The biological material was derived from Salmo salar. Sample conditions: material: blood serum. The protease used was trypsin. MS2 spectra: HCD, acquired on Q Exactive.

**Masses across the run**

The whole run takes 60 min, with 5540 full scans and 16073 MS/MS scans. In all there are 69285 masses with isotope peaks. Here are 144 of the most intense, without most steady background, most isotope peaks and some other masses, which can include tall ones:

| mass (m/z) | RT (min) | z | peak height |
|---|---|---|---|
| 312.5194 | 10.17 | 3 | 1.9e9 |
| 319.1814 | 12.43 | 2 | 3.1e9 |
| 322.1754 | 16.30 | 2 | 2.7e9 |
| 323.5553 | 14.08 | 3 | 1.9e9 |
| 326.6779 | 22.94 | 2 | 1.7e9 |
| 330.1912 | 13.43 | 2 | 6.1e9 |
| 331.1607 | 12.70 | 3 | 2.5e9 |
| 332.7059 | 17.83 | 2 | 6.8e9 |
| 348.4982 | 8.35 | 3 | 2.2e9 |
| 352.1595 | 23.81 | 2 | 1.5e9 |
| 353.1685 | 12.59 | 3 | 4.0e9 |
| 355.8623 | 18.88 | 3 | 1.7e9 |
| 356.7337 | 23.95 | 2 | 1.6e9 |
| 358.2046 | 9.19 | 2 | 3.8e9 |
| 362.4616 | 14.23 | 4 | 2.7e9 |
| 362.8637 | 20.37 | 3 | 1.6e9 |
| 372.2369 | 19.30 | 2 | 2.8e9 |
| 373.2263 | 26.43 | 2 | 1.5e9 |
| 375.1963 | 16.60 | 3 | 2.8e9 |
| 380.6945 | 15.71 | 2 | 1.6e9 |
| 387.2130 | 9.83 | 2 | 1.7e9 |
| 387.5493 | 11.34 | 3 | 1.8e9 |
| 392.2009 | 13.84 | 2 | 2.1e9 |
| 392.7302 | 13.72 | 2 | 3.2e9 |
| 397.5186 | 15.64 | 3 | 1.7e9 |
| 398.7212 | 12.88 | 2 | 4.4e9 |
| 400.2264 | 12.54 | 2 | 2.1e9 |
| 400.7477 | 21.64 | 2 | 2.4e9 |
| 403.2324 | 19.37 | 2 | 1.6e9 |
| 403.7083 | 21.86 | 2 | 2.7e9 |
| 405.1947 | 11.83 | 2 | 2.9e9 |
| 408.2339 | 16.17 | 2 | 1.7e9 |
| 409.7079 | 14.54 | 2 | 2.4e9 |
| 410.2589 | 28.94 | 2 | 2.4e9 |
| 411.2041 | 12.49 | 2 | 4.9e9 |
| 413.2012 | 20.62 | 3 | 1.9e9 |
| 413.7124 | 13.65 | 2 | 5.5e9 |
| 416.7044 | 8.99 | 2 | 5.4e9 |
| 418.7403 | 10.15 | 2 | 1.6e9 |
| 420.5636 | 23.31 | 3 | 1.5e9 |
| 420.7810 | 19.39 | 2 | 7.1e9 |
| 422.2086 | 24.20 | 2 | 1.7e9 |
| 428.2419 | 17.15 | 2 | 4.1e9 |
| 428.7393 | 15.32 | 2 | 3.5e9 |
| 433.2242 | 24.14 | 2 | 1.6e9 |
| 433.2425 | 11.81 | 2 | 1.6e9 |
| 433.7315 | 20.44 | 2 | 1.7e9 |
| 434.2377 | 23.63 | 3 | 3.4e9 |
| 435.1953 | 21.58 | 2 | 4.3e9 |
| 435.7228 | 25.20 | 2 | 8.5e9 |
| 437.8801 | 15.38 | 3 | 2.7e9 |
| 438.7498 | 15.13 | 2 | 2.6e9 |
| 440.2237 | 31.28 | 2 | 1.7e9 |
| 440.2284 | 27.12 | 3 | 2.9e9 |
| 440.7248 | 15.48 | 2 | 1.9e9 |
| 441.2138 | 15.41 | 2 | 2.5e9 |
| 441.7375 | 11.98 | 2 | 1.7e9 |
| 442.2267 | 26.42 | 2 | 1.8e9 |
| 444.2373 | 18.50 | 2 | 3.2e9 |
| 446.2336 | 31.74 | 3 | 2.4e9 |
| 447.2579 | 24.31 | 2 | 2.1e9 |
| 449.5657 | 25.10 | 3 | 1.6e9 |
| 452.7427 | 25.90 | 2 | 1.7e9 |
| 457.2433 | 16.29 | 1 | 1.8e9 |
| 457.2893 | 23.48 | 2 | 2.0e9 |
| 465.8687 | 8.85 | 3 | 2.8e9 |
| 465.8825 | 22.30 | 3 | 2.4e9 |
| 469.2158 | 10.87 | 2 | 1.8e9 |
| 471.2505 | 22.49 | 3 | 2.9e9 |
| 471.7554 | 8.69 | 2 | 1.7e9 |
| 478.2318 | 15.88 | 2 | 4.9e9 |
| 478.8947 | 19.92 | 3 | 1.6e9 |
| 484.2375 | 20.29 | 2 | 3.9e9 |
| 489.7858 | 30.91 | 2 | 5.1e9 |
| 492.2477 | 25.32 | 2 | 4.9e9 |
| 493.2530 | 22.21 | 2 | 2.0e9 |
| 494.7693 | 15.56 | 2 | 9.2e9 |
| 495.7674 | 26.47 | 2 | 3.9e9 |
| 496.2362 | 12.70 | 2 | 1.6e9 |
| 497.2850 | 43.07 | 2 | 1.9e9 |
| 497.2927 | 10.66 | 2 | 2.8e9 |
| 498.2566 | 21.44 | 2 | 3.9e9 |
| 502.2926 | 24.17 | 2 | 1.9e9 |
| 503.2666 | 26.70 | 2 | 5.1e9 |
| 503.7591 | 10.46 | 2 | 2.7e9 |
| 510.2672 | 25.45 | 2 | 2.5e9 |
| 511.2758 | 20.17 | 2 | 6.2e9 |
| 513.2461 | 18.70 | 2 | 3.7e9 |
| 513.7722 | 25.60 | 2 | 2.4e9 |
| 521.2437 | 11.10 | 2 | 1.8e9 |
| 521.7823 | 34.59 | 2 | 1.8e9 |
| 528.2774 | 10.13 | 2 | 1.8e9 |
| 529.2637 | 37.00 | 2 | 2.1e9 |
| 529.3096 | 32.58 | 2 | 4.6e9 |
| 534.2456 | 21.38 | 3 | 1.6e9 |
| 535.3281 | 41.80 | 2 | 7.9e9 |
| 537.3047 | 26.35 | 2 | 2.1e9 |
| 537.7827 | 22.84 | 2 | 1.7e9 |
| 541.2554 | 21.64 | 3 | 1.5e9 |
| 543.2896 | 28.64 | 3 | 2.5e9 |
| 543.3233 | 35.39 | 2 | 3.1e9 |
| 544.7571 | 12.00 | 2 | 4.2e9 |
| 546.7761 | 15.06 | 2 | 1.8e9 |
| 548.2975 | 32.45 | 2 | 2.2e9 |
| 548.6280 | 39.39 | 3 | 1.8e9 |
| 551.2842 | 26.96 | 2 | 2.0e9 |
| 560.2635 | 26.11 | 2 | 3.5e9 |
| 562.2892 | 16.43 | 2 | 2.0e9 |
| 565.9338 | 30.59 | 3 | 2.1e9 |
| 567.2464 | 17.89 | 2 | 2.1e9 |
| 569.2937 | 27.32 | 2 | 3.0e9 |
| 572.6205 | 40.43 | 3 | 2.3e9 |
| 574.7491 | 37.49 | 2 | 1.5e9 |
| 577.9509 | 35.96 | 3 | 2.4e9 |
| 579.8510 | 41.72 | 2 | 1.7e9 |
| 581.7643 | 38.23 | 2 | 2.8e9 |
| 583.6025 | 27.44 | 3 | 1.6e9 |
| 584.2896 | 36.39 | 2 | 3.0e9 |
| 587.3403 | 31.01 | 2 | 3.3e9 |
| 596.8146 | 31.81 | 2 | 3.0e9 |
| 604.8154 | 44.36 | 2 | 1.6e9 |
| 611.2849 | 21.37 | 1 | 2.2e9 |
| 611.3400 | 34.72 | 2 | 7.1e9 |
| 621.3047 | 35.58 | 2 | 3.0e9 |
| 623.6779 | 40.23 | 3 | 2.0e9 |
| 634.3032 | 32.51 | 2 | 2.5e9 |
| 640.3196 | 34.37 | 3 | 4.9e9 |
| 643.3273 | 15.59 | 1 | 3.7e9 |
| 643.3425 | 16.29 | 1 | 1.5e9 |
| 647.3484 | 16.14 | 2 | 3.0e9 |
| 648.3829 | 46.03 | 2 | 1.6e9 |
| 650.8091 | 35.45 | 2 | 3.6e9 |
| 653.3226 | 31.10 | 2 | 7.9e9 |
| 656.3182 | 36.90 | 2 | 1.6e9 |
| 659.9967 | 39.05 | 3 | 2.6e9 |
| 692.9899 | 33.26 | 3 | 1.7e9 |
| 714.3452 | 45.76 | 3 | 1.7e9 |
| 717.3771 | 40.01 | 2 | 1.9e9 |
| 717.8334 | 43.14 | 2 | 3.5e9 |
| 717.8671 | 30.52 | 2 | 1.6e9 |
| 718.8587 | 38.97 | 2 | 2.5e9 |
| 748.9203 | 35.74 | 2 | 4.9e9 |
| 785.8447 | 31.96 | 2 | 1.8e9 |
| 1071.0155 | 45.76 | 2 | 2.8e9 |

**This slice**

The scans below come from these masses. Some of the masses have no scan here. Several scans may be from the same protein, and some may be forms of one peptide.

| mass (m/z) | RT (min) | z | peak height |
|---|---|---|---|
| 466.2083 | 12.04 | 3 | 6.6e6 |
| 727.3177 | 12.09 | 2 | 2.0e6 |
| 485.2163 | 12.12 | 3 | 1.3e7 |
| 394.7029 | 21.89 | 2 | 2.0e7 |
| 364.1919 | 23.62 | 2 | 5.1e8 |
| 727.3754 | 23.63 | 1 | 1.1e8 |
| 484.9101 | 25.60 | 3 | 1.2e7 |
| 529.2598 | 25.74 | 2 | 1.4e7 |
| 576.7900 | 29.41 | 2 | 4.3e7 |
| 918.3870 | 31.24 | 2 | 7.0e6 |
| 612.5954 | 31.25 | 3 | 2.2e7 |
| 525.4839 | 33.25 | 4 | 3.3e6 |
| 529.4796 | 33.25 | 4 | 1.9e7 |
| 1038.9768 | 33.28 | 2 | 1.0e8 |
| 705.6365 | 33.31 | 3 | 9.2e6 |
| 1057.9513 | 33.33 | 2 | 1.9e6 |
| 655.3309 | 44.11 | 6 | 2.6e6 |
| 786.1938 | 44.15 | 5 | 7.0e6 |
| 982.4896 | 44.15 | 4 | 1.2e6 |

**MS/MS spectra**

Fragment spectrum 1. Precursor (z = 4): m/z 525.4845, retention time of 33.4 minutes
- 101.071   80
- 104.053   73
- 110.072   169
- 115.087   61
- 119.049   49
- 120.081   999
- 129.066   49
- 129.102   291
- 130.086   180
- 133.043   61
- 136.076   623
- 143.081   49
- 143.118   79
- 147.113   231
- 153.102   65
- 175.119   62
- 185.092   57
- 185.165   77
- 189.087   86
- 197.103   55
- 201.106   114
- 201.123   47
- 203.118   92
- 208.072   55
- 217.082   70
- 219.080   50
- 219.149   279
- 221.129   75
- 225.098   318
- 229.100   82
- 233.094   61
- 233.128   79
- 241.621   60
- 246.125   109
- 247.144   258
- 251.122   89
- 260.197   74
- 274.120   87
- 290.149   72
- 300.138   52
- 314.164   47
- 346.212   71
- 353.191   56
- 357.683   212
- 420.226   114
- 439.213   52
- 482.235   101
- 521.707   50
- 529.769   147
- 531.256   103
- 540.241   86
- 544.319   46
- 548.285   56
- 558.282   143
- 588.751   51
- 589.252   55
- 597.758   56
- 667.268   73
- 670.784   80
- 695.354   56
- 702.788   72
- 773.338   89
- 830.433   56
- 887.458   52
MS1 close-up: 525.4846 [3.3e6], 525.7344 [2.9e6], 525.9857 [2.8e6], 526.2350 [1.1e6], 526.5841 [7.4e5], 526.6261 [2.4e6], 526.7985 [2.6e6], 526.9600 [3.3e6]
Peptide call: SHKEPYYDYAGAFQC[Carbamidomethyl]LK, carrying a sodium ion in place of a proton (+21.982 Da) at an undetermined site [good]
Protein: Serotransferrin-1 (tf1, P80426) (or a close relative)
Fragment ions: Q immonium 101.071, H immonium 110.072, F immonium 120.081, internal-AG 129.066, y1-H2O 129.102, y1-NH3 130.086, C(cam) immonium 133.043, Y immonium 136.076, y1 147.113, a2 197.103, b2 225.098, b4²⁺ 241.621, internal-C[Carbamidomethyl]L-CO 246.125, y2 260.197, internal-C[Carbamidomethyl]L 274.120, b5²⁺ 290.149, b3 353.191, y3 420.226, y8-NH3²⁺ 439.213, b4 482.235, b8²⁺ 521.707, y4-NH3 531.256, y4 548.285, y10-H2O²⁺ 588.751, y10-NH3²⁺ 589.252, y10²⁺ 597.758, b11²⁺ 667.268, y11-NH3²⁺ 670.784, y5 695.354, b12²⁺ 702.788

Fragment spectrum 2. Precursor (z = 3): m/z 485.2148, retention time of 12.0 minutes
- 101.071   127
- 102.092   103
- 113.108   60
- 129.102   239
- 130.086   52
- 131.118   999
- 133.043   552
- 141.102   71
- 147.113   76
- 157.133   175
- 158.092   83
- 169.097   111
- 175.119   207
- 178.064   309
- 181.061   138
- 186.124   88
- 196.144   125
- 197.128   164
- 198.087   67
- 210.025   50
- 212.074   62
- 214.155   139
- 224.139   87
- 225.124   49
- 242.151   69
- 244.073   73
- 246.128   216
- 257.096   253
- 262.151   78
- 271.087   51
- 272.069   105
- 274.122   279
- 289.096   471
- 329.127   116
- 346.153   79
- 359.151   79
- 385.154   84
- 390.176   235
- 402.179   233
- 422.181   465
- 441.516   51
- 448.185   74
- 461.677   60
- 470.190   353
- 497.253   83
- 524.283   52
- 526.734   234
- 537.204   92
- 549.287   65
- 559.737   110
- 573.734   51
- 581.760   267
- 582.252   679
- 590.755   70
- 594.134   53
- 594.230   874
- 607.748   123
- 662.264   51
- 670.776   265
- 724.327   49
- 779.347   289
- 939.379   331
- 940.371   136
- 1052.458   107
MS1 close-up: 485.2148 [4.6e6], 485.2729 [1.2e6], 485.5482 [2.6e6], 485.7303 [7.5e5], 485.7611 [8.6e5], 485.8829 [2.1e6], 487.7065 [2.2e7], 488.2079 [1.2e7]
Peptide call: LC[Carbamidomethyl]QLC[Carbamidomethyl]K[Carbamidomethyl]GDC[Carbamidomethyl]SR [good]
Protein: Serotransferrin-1 (tf1, P80426) (or a close relative)
Fragment ions: Q immonium 101.071, C(cam) immonium 133.043, y1-NH3 158.092, y1 175.119, internal-QL-CO 214.155, internal-QL 242.151, a2 246.128, y2 262.151, b2 274.122, internal-C[Carbamidomethyl]Q 289.096, internal-C[Carbamidomethyl]K[Carbamidomethyl] 346.153, b3-NH3 385.154, y6²⁺ 390.176, b3 402.179, y3 422.181, y7-NH3²⁺ 461.677, y7²⁺ 470.190, b4-H2O 497.253, y8²⁺ 526.734, y4 537.204, y9-H2O²⁺ 581.760, y9-NH3²⁺ 582.252, y9²⁺ 590.755, y5 594.230, y10-NH3²⁺ 662.264, y10²⁺ 670.776, y6 779.347, y7 939.379, y8 1052.458

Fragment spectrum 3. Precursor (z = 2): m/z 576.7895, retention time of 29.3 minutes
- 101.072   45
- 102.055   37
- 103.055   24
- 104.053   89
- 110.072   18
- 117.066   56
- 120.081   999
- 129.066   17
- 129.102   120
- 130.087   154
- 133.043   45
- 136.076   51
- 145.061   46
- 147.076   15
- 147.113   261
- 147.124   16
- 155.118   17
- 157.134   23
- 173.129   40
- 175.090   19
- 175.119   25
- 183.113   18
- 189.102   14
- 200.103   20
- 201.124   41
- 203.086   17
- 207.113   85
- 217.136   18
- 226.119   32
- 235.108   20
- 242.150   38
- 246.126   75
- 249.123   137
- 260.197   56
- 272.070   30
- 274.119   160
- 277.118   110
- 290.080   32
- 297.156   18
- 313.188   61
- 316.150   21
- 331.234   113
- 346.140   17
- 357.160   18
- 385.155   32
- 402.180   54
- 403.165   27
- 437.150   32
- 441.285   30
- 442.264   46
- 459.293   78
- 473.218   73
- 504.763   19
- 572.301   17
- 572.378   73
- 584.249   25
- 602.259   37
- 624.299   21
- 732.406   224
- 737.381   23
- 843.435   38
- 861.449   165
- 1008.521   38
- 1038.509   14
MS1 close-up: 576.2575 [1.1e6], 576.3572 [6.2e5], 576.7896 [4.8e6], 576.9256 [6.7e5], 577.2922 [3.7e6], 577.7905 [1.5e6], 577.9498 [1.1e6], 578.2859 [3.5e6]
Peptide call: GSFEC[Carbamidomethyl]IQAIK [firm]
Protein: Serotransferrin-1 (tf1, P80426) (or a close relative)
Fragment ions: Q immonium 101.072, E immonium 102.055, a2 117.066, F immonium 120.081, y1-H2O 129.102, y1-NH3 130.087, C(cam) immonium 133.043, b2 145.061, y1 147.113, internal-QA 200.103, internal-SF-CO 207.113, internal-SF 235.108, internal-IQ 242.150, internal-FE-CO 249.123, y2 260.197, internal-EC[Carbamidomethyl]-H2O 272.070, b3-H2O 274.119, internal-FE 277.118, internal-EC[Carbamidomethyl] 290.080, internal-IQA 313.188, y3 331.234, internal-C[Carbamidomethyl]IQ 402.180, b4-H2O 403.165, internal-FEC[Carbamidomethyl] 437.150, y4-H2O 441.285, y4-NH3 442.264, y4 459.293, internal-C[Carbamidomethyl]IQA 473.218, y8²⁺ 504.763, y5 572.378, y6 732.406, y7-H2O 843.435, y7 861.449, y8 1008.521

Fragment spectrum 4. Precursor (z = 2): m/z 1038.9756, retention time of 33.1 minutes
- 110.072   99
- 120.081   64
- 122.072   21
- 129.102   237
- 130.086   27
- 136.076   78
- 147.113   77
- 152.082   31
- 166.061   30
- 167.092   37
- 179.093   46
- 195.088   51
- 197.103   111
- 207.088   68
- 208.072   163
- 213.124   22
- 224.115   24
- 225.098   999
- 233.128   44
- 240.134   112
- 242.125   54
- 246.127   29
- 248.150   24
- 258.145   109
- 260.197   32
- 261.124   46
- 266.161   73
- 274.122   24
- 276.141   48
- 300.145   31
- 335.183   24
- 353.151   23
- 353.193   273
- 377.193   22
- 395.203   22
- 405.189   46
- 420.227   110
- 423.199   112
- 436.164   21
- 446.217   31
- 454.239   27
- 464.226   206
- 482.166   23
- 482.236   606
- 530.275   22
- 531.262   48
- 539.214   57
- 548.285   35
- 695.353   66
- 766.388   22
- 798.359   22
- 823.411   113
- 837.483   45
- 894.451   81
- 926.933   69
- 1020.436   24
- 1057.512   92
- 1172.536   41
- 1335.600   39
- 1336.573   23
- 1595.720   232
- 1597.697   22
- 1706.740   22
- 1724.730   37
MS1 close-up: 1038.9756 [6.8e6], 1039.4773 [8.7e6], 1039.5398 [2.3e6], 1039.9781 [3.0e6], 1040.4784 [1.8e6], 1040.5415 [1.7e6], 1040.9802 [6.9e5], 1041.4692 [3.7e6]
Compared with scan 1, this peptide measures about 21.97 Da lighter. The peaks in common include scan 1's b2, b3, b4, y1, y2, y3, y4 and y5.
Peptide call: SHKEPYYDYAGAFQC[Carbamidomethyl]LK [firm]
Protein: Serotransferrin-1 (tf1, P80426) (or a close relative)
Fragment ions: H immonium 110.072, F immonium 120.081, y1-H2O 129.102, y1-NH3 130.086, Y immonium 136.076, y1 147.113, a2 197.103, b2-H2O 207.088, b2 225.098, internal-PY-CO 233.128, internal-KE-H2O 240.134, internal-C[Carbamidomethyl]L-CO 246.127, internal-KE 258.145, y2 260.197, internal-PY 261.124, internal-HK 266.161, internal-C[Carbamidomethyl]L 274.122, b3-H2O 335.183, b3 353.193, internal-HKE-H2O 377.193, internal-HKE 395.203, y3 420.227, internal-FQC[Carbamidomethyl] 436.164, a4 454.239, b4-H2O 464.226, b4 482.236, y4-H2O 530.275, y4-NH3 531.262, internal-PYYD 539.214, y4 548.285, y5 695.353, y6 766.388, y13²⁺ 798.359, y7 823.411, y8 894.451, y15²⁺ 926.933, b8 1020.436, y9 1057.512, y10 1172.536, y11 1335.600, y13 1595.720, y14-H2O 1706.740

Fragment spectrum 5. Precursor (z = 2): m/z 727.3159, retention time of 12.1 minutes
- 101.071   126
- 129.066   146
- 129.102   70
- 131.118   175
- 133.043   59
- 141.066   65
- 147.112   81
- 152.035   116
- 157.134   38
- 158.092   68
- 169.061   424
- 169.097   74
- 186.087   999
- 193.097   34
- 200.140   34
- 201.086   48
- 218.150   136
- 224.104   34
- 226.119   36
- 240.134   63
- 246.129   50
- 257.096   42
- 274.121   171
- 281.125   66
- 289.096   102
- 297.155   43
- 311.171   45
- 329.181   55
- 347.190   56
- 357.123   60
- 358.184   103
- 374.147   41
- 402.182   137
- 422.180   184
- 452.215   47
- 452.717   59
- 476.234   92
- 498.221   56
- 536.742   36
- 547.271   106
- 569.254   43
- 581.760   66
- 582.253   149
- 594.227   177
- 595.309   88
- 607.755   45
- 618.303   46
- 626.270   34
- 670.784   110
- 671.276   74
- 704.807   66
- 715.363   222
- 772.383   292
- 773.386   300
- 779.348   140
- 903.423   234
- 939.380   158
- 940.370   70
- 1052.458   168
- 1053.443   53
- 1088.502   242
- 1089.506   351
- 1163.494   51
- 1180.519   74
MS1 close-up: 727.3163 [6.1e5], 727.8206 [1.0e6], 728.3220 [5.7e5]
Peptide call: LC[Carbamidomethyl]QLC[Carbamidomethyl]K[Carbamidomethyl]GDC[Carbamidomethyl]SR [tentative]
Protein: Serotransferrin-1 (tf1, P80426) (or a close relative), if the peptide is right
Fragment ions: Q immonium 101.071, C(cam) immonium 133.043, y1-NH3 158.092, a2 246.129, b2 274.121, b3 402.182, y3 422.180, y9-H2O²⁺ 581.760, y9-NH3²⁺ 582.253, y5 594.227, y10²⁺ 670.784, y6 779.348, y7 939.380, y8 1052.458, y9-NH3 1163.494, y9 1180.519

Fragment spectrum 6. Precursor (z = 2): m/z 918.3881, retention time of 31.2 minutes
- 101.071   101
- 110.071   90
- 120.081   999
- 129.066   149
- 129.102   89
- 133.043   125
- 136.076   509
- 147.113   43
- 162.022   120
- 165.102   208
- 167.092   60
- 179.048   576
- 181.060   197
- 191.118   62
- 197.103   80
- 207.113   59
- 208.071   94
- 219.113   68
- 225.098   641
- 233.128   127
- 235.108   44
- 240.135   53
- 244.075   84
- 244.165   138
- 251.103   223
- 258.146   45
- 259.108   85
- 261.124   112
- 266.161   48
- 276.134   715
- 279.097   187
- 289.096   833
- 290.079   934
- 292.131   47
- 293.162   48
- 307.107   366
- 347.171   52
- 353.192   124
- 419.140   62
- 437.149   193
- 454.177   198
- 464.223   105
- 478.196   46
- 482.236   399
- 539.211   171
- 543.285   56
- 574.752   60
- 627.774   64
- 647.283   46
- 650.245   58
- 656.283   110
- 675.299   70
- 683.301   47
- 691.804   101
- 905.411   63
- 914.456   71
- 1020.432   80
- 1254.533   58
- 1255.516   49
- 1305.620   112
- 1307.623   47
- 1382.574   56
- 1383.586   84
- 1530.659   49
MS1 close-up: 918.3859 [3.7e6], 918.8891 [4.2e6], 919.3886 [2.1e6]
Relative to scan 4, the neutral mass is about 241.17 Da lighter. The peaks in common include scan 4's b2, b3, b4 and b8. Moved by the same mass: scan 4's y3 to 179.048 (y1 here), y4 to 307.107 (y2 here), y5 to 454.177 (y3 here).
Peptide call: SHKEPYYDYAGAFQC[Carbamidomethyl] [firm]
Protein: Serotransferrin-1 (tf1, P80426) (or a close relative)
Fragment ions: Q immonium 101.071, H immonium 110.071, F immonium 120.081, internal-AG 129.066, C(cam) immonium 133.043, Y immonium 136.076, y1 179.048, internal-AF-CO 191.118, a2 197.103, internal-YA-CO 207.113, internal-AF 219.113, b2 225.098, internal-PY-CO 233.128, internal-YA 235.108, internal-KE-H2O 240.135, internal-YD-CO 251.103, internal-KE 258.146, internal-PY 261.124, internal-HK 266.161, internal-FQ 276.134, internal-YD 279.097, y2-H2O 289.096, y2-NH3 290.079, internal-YAG 292.131, y2 307.107, internal-AFQ 347.171, b3 353.192, y3-NH3 437.149, y3 454.177, b4-H2O 464.223, b4 482.236, internal-PYYD 539.211, b10²⁺ 627.774, b11-H2O²⁺ 647.283, b11²⁺ 656.283, b12²⁺ 691.804, b7 905.411, b8 1020.432, b10 1254.533

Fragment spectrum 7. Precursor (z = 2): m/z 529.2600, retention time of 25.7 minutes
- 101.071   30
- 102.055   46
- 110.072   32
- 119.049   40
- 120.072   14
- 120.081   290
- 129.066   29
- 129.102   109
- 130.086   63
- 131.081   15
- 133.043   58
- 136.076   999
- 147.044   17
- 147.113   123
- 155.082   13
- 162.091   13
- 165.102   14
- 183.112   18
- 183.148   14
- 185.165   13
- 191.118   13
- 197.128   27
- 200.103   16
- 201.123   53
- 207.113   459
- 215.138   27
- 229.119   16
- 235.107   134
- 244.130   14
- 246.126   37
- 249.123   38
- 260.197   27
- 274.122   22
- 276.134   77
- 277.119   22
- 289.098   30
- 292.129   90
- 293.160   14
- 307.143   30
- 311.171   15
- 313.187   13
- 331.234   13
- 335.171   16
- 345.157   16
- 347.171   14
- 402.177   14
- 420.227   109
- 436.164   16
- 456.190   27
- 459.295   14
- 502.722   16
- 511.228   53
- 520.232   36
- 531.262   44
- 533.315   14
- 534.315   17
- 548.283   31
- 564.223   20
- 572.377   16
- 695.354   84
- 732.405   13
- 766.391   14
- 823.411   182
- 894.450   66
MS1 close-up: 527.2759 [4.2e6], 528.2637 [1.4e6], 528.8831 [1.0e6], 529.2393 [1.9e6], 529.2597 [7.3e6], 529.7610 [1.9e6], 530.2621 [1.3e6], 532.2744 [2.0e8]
Compared with scan 4, this peptide measures about 1019.43 Da lighter. Shared peaks include scan 4's y1, y2, y3, y4, y5, y6, y7 and y8.
Peptide call: YAGAFQC[Carbamidomethyl]LK [firm]
Protein: Serotransferrin-1 (tf1, P80426) (or a close relative)
Fragment ions: Q immonium 101.071, F immonium 120.081, internal-AG 129.066, y1-H2O 129.102, y1-NH3 130.086, C(cam) immonium 133.043, Y immonium 136.076, y1 147.113, internal-AGA 200.103, a2 207.113, b2 235.107, y2 260.197, b3-H2O 274.122, internal-FQ 276.134, internal-QC[Carbamidomethyl] 289.098, b3 292.129, b4-H2O 345.157, internal-AFQ 347.171, internal-QC[Carbamidomethyl]L 402.177, y3 420.227, internal-FQC[Carbamidomethyl] 436.164, y4-NH3 531.262, y4 548.283, y5 695.354, y6 766.391, y7 823.411, y8 894.450

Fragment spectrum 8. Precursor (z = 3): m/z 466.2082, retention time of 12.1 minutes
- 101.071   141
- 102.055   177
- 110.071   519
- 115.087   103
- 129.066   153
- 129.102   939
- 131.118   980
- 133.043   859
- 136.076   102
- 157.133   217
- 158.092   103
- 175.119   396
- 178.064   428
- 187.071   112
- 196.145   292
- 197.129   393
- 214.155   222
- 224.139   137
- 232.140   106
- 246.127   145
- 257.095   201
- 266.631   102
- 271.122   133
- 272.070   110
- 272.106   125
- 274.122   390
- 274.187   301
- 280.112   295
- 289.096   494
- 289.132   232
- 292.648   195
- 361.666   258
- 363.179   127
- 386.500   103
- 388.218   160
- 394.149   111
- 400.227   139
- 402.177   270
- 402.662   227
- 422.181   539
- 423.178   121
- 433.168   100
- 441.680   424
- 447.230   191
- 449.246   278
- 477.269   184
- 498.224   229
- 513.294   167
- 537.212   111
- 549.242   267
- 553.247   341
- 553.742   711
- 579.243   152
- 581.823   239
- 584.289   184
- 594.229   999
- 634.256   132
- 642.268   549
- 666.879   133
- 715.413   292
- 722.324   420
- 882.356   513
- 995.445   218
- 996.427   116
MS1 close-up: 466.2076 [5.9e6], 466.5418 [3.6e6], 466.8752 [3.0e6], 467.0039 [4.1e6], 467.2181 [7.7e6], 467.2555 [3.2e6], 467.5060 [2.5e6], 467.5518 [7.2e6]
Against scan 2, the neutral mass is about 57.02 Da lighter. Shared peaks include that scan's b2, b3, y1, y3, y4 and y5. Shifted by that mass, divided by the ion's charge: that scan's y6 to 722.324, y6²⁺ to 361.666, y7 to 882.356, y7²⁺ to 441.680, y8 to 995.445.
Peptide call: LC[Carbamidomethyl]QLC[Carbamidomethyl]KGDC[Carbamidomethyl]SR [firm]
Protein: Serotransferrin-1 (tf1, P80426) (or a close relative)
Fragment ions: Q immonium 101.071, C(cam) immonium 133.043, y1-NH3 158.092, y1 175.119, a2 246.127, b2 274.122, y6²⁺ 361.666, b3 402.177, y3 422.181, y7-NH3²⁺ 433.168, y7²⁺ 441.680, y8²⁺ 498.224, y4 537.212, y9-H2O²⁺ 553.247, y9-NH3²⁺ 553.742, y5 594.229, y10²⁺ 642.268, y6 722.324, y7 882.356, y8 995.445

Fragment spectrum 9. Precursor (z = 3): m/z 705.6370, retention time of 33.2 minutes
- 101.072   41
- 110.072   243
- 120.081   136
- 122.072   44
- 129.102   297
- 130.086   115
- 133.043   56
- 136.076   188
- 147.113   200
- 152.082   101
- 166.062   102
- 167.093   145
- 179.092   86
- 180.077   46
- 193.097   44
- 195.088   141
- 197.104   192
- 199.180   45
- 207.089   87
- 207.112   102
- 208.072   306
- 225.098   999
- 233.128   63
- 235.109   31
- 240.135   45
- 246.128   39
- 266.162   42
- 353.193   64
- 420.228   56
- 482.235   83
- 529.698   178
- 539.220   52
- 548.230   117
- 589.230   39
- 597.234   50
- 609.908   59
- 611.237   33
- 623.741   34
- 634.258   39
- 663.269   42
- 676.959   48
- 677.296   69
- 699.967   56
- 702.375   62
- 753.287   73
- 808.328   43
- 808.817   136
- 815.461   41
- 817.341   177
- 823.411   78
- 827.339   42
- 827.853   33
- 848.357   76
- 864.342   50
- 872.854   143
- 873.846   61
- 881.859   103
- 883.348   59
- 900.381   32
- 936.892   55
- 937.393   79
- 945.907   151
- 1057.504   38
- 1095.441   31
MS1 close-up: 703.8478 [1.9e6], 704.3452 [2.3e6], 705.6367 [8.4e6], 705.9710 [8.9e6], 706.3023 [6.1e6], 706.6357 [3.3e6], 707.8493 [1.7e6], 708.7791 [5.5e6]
Relative to scan 4, this peptide measures about 37.95 Da heavier. Shared peaks include scan 4's b2, b3, b4, y1, y3, y7 and y9. Moved by the same mass, divided by the ion's charge: that scan's y13²⁺ to 817.341, y15²⁺ to 945.907.
Peptide call: SHKEPYYDYAGAFQC[Carbamidomethyl]LK + a calcium ion in place of two protons (+37.947 Da) (site open) [good]
Protein: Serotransferrin-1 (tf1, P80426) (or a close relative)
Fragment ions: Q immonium 101.072, H immonium 110.072, F immonium 120.081, y1-H2O 129.102, y1-NH3 130.086, C(cam) immonium 133.043, Y immonium 136.076, y1 147.113, a2 197.104, b2-H2O 207.089, internal-YA-CO 207.112, b2 225.098, internal-YA 235.109, internal-HK 266.162, b3 353.193, y3 420.228, b4 482.235, b8²⁺ 529.698, y10-NH3²⁺ 597.234, p-NH3³⁺ 699.967, y13-H2O²⁺ 808.328, y13-NH3²⁺ 808.817, y13²⁺ 817.341, y7 823.411, y14-H2O²⁺ 872.854, y14²⁺ 881.859, y15-H2O²⁺ 936.892, y15-NH3²⁺ 937.393, y15²⁺ 945.907, y9 1057.504

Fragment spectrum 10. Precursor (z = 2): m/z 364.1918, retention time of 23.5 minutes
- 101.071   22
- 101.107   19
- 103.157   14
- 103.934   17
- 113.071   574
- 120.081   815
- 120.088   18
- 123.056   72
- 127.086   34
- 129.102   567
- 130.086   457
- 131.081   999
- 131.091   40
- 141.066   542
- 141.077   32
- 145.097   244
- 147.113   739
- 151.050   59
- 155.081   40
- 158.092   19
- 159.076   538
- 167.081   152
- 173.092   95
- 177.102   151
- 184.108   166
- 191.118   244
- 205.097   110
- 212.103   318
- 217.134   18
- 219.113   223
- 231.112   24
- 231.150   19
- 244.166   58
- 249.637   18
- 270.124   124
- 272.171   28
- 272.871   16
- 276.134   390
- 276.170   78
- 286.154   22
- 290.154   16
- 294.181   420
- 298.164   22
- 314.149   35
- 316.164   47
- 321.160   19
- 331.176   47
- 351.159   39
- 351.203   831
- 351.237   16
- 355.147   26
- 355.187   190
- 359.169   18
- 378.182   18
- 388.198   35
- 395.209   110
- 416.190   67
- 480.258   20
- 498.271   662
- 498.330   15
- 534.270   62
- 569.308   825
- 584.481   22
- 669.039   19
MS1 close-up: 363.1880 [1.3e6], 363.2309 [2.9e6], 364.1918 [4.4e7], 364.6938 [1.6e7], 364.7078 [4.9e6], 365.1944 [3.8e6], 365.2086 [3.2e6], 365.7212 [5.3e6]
Peptide call: GTAFGFK [firm]
Protein: Serotransferrin-1 (tf1, P80426) (or a close relative)
Fragment ions: K immonium 101.107, F immonium 120.081, y1-H2O 129.102, y1-NH3 130.086, a2 131.081, y1-NH3 iso1 131.091, b2-H2O 141.066, internal-TA-CO 145.097, y1 147.113, internal-TA-H2O 155.081, b2 159.076, internal-TA 173.092, internal-FG-CO 177.102, internal-AF-CO 191.118, internal-FG 205.097, b3-H2O 212.103, internal-AF 219.113, y4²⁺ 249.637, internal-AFG 276.134, y2-H2O 276.170, y2 294.181, y3 351.203, p-H2O²⁺ 355.187, b4-H2O 359.169, b5-H2O 416.190, y4-H2O 480.258, y4 498.271, y5 569.308

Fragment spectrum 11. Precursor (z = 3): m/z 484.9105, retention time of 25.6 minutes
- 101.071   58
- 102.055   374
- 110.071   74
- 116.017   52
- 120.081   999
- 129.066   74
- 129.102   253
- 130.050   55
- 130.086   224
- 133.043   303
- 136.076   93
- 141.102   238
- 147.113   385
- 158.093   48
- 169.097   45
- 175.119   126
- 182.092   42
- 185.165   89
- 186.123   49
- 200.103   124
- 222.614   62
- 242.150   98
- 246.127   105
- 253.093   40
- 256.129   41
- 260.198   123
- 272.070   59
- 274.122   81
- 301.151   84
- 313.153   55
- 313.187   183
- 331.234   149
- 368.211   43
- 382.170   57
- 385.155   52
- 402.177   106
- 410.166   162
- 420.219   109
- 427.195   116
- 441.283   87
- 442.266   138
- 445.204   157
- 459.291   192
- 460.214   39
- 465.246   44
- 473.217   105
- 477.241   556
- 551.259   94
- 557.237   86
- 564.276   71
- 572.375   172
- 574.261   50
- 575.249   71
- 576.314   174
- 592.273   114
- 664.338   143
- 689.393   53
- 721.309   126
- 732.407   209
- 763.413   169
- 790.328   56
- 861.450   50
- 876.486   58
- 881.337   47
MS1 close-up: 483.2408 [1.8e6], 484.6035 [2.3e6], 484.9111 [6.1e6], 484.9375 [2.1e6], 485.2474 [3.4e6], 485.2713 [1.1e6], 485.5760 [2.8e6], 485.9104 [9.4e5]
Peptide call: K[Carbamidomethyl]DGSFEC[Carbamidomethyl]IQAIK [tentative]; [Carbamidomethyl]-KDGSFEC[Carbamidomethyl]IQAIK [tentative]
The fragments leave the site open.
Protein: Serotransferrin-1 (tf1, P80426) (or a close relative)
Fragment ions (top candidate): Q immonium 101.071, E immonium 102.055, F immonium 120.081, y1-H2O 129.102, y1-NH3 130.086, C(cam) immonium 133.043, y1 147.113, internal-QA 200.103, internal-IQ 242.150, internal-C[Carbamidomethyl]I-CO 246.127, y2 260.198, internal-C[Carbamidomethyl]I 274.122, b2 301.151, internal-IQA 313.187, y3 331.234, internal-C[Carbamidomethyl]IQ 402.177, b4-H2O 427.195, y4-H2O 441.283, y4-NH3 442.266, b4 445.204, y4 459.291, internal-C[Carbamidomethyl]IQA 473.217, a5 564.276, y5 572.375, b5-H2O 574.261, b5-NH3 575.249, b5 592.273, b6 721.309, y6 732.407, y7 861.450, b7 881.337

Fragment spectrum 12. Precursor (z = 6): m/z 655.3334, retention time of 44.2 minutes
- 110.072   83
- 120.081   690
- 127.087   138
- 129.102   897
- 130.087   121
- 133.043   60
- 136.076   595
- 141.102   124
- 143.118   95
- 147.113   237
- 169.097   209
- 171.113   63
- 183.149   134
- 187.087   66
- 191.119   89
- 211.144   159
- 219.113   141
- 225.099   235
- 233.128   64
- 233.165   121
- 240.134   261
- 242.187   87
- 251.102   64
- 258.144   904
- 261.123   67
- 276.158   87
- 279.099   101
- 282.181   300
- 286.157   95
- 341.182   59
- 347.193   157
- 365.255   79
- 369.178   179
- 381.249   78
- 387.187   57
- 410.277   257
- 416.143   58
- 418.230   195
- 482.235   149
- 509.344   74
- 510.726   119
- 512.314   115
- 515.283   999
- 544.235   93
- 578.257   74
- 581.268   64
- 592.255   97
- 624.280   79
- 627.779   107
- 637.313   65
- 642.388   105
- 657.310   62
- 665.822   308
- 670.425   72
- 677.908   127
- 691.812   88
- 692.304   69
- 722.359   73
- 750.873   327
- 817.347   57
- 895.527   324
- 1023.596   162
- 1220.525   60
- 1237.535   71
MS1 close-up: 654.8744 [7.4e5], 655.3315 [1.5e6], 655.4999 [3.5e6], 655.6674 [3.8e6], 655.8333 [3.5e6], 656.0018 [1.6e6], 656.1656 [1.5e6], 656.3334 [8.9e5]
Relative to scan 4, the neutral mass is about 1850.02 Da heavier. Recurring here: that scan's b2, b4 and y1.
Peptide call: SHKEPYYDYAGAFQC[Carbamidomethyl]LKDGAGDVAFIKPLAVPAAEK [good]
Protein: Serotransferrin-1 (tf1, P80426) (or a close relative)
Fragment ions: H immonium 110.072, F immonium 120.081, y1-H2O 129.102, y1-NH3 130.087, C(cam) immonium 133.043, Y immonium 136.076, internal-PA-CO 141.102, internal-VA-CO 143.118, y1 147.113, internal-PA 169.097, internal-VA 171.113, internal-PL-CO 183.149, internal-AF-CO 191.119, internal-PL 211.144, internal-AF 219.113, b2 225.099, internal-PY-CO 233.128, internal-PAA 240.134, internal-LK 242.187, internal-YD-CO 251.102, y5²⁺ 258.144, internal-PY 261.123, y2 276.158, internal-YD 279.099, internal-PLA 282.181, y3 347.193, internal-PAAE 369.178, internal-PLAV 381.249, internal-KPLA 410.277, y4 418.230, b4 482.235, b8²⁺ 510.726, y10²⁺ 512.314, y5 515.283, b9²⁺ 592.255, b10²⁺ 627.779, y12²⁺ 642.388, y13²⁺ 677.908, b12²⁺ 691.812, y9 895.527, b22²⁺ 1237.535

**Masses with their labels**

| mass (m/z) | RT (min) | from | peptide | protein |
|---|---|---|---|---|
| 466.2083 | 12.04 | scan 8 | LC[Carbamidomethyl]QLC[Carbamidomethyl]KGDC[Carbamidomethyl]SR | tf1 (or a close relative) |
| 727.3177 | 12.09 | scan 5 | LC[Carbamidomethyl]QLC[Carbamidomethyl]K[Carbamidomethyl]GDC[Carbamidomethyl]SR (only a guess) | tf1 (or a close relative), if the peptide is right |
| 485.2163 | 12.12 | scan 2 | LC[Carbamidomethyl]QLC[Carbamidomethyl]K[Carbamidomethyl]GDC[Carbamidomethyl]SR | tf1 (or a close relative) |
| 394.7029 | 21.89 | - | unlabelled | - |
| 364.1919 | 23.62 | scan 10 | GTAFGFK | tf1 (or a close relative) |
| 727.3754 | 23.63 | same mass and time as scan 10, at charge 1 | GTAFGFK | tf1 (or a close relative) |
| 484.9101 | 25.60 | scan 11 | K[Carbamidomethyl]DGSFEC[Carbamidomethyl]IQAIK (site uncertain) | tf1 (or a close relative) |
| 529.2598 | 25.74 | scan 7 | YAGAFQC[Carbamidomethyl]LK | tf1 (or a close relative) |
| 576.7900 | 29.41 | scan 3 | GSFEC[Carbamidomethyl]IQAIK | tf1 (or a close relative) |
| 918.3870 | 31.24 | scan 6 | SHKEPYYDYAGAFQC[Carbamidomethyl] | tf1 (or a close relative) |
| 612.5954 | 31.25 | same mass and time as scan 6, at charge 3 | SHKEPYYDYAGAFQC[Carbamidomethyl] | tf1 (or a close relative) |
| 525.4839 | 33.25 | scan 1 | SHKEPYYDYAGAFQC[Carbamidomethyl]LK and a sodium ion in place of a proton (+21.982 Da), position not fixed by the fragments | tf1 (or a close relative) |
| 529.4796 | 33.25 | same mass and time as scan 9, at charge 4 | SHKEPYYDYAGAFQC[Carbamidomethyl]LK with a calcium ion in place of two protons (+37.947 Da) (unlocalised) | tf1 (or a close relative) |
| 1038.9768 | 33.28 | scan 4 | SHKEPYYDYAGAFQC[Carbamidomethyl]LK | tf1 (or a close relative) |
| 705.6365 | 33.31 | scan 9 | SHKEPYYDYAGAFQC[Carbamidomethyl]LK + a calcium ion in place of two protons (+37.947 Da) (site open) | tf1 (or a close relative) |
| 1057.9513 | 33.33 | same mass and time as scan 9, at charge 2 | SHKEPYYDYAGAFQC[Carbamidomethyl]LK plus a calcium ion in place of two protons (+37.947 Da), site not determined | tf1 (or a close relative) |
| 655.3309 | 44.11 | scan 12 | SHKEPYYDYAGAFQC[Carbamidomethyl]LKDGAGDVAFIKPLAVPAAEK | tf1 (or a close relative) |
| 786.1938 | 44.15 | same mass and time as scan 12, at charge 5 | SHKEPYYDYAGAFQC[Carbamidomethyl]LKDGAGDVAFIKPLAVPAAEK | tf1 (or a close relative) |
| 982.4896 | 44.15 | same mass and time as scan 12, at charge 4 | SHKEPYYDYAGAFQC[Carbamidomethyl]LKDGAGDVAFIKPLAVPAAEK | tf1 (or a close relative) |

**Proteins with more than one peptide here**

- Scans 1, 2, 3, 4, 6, 7, 8, 9, 10, 11 and 12: 8 peptides of Serotransferrin-1 (tf1, P80426). These scans cover residues 53-64, 113-119 and 182-228 of its 690 residues. Each could also come from a close relative. Scan 5 may belong here too.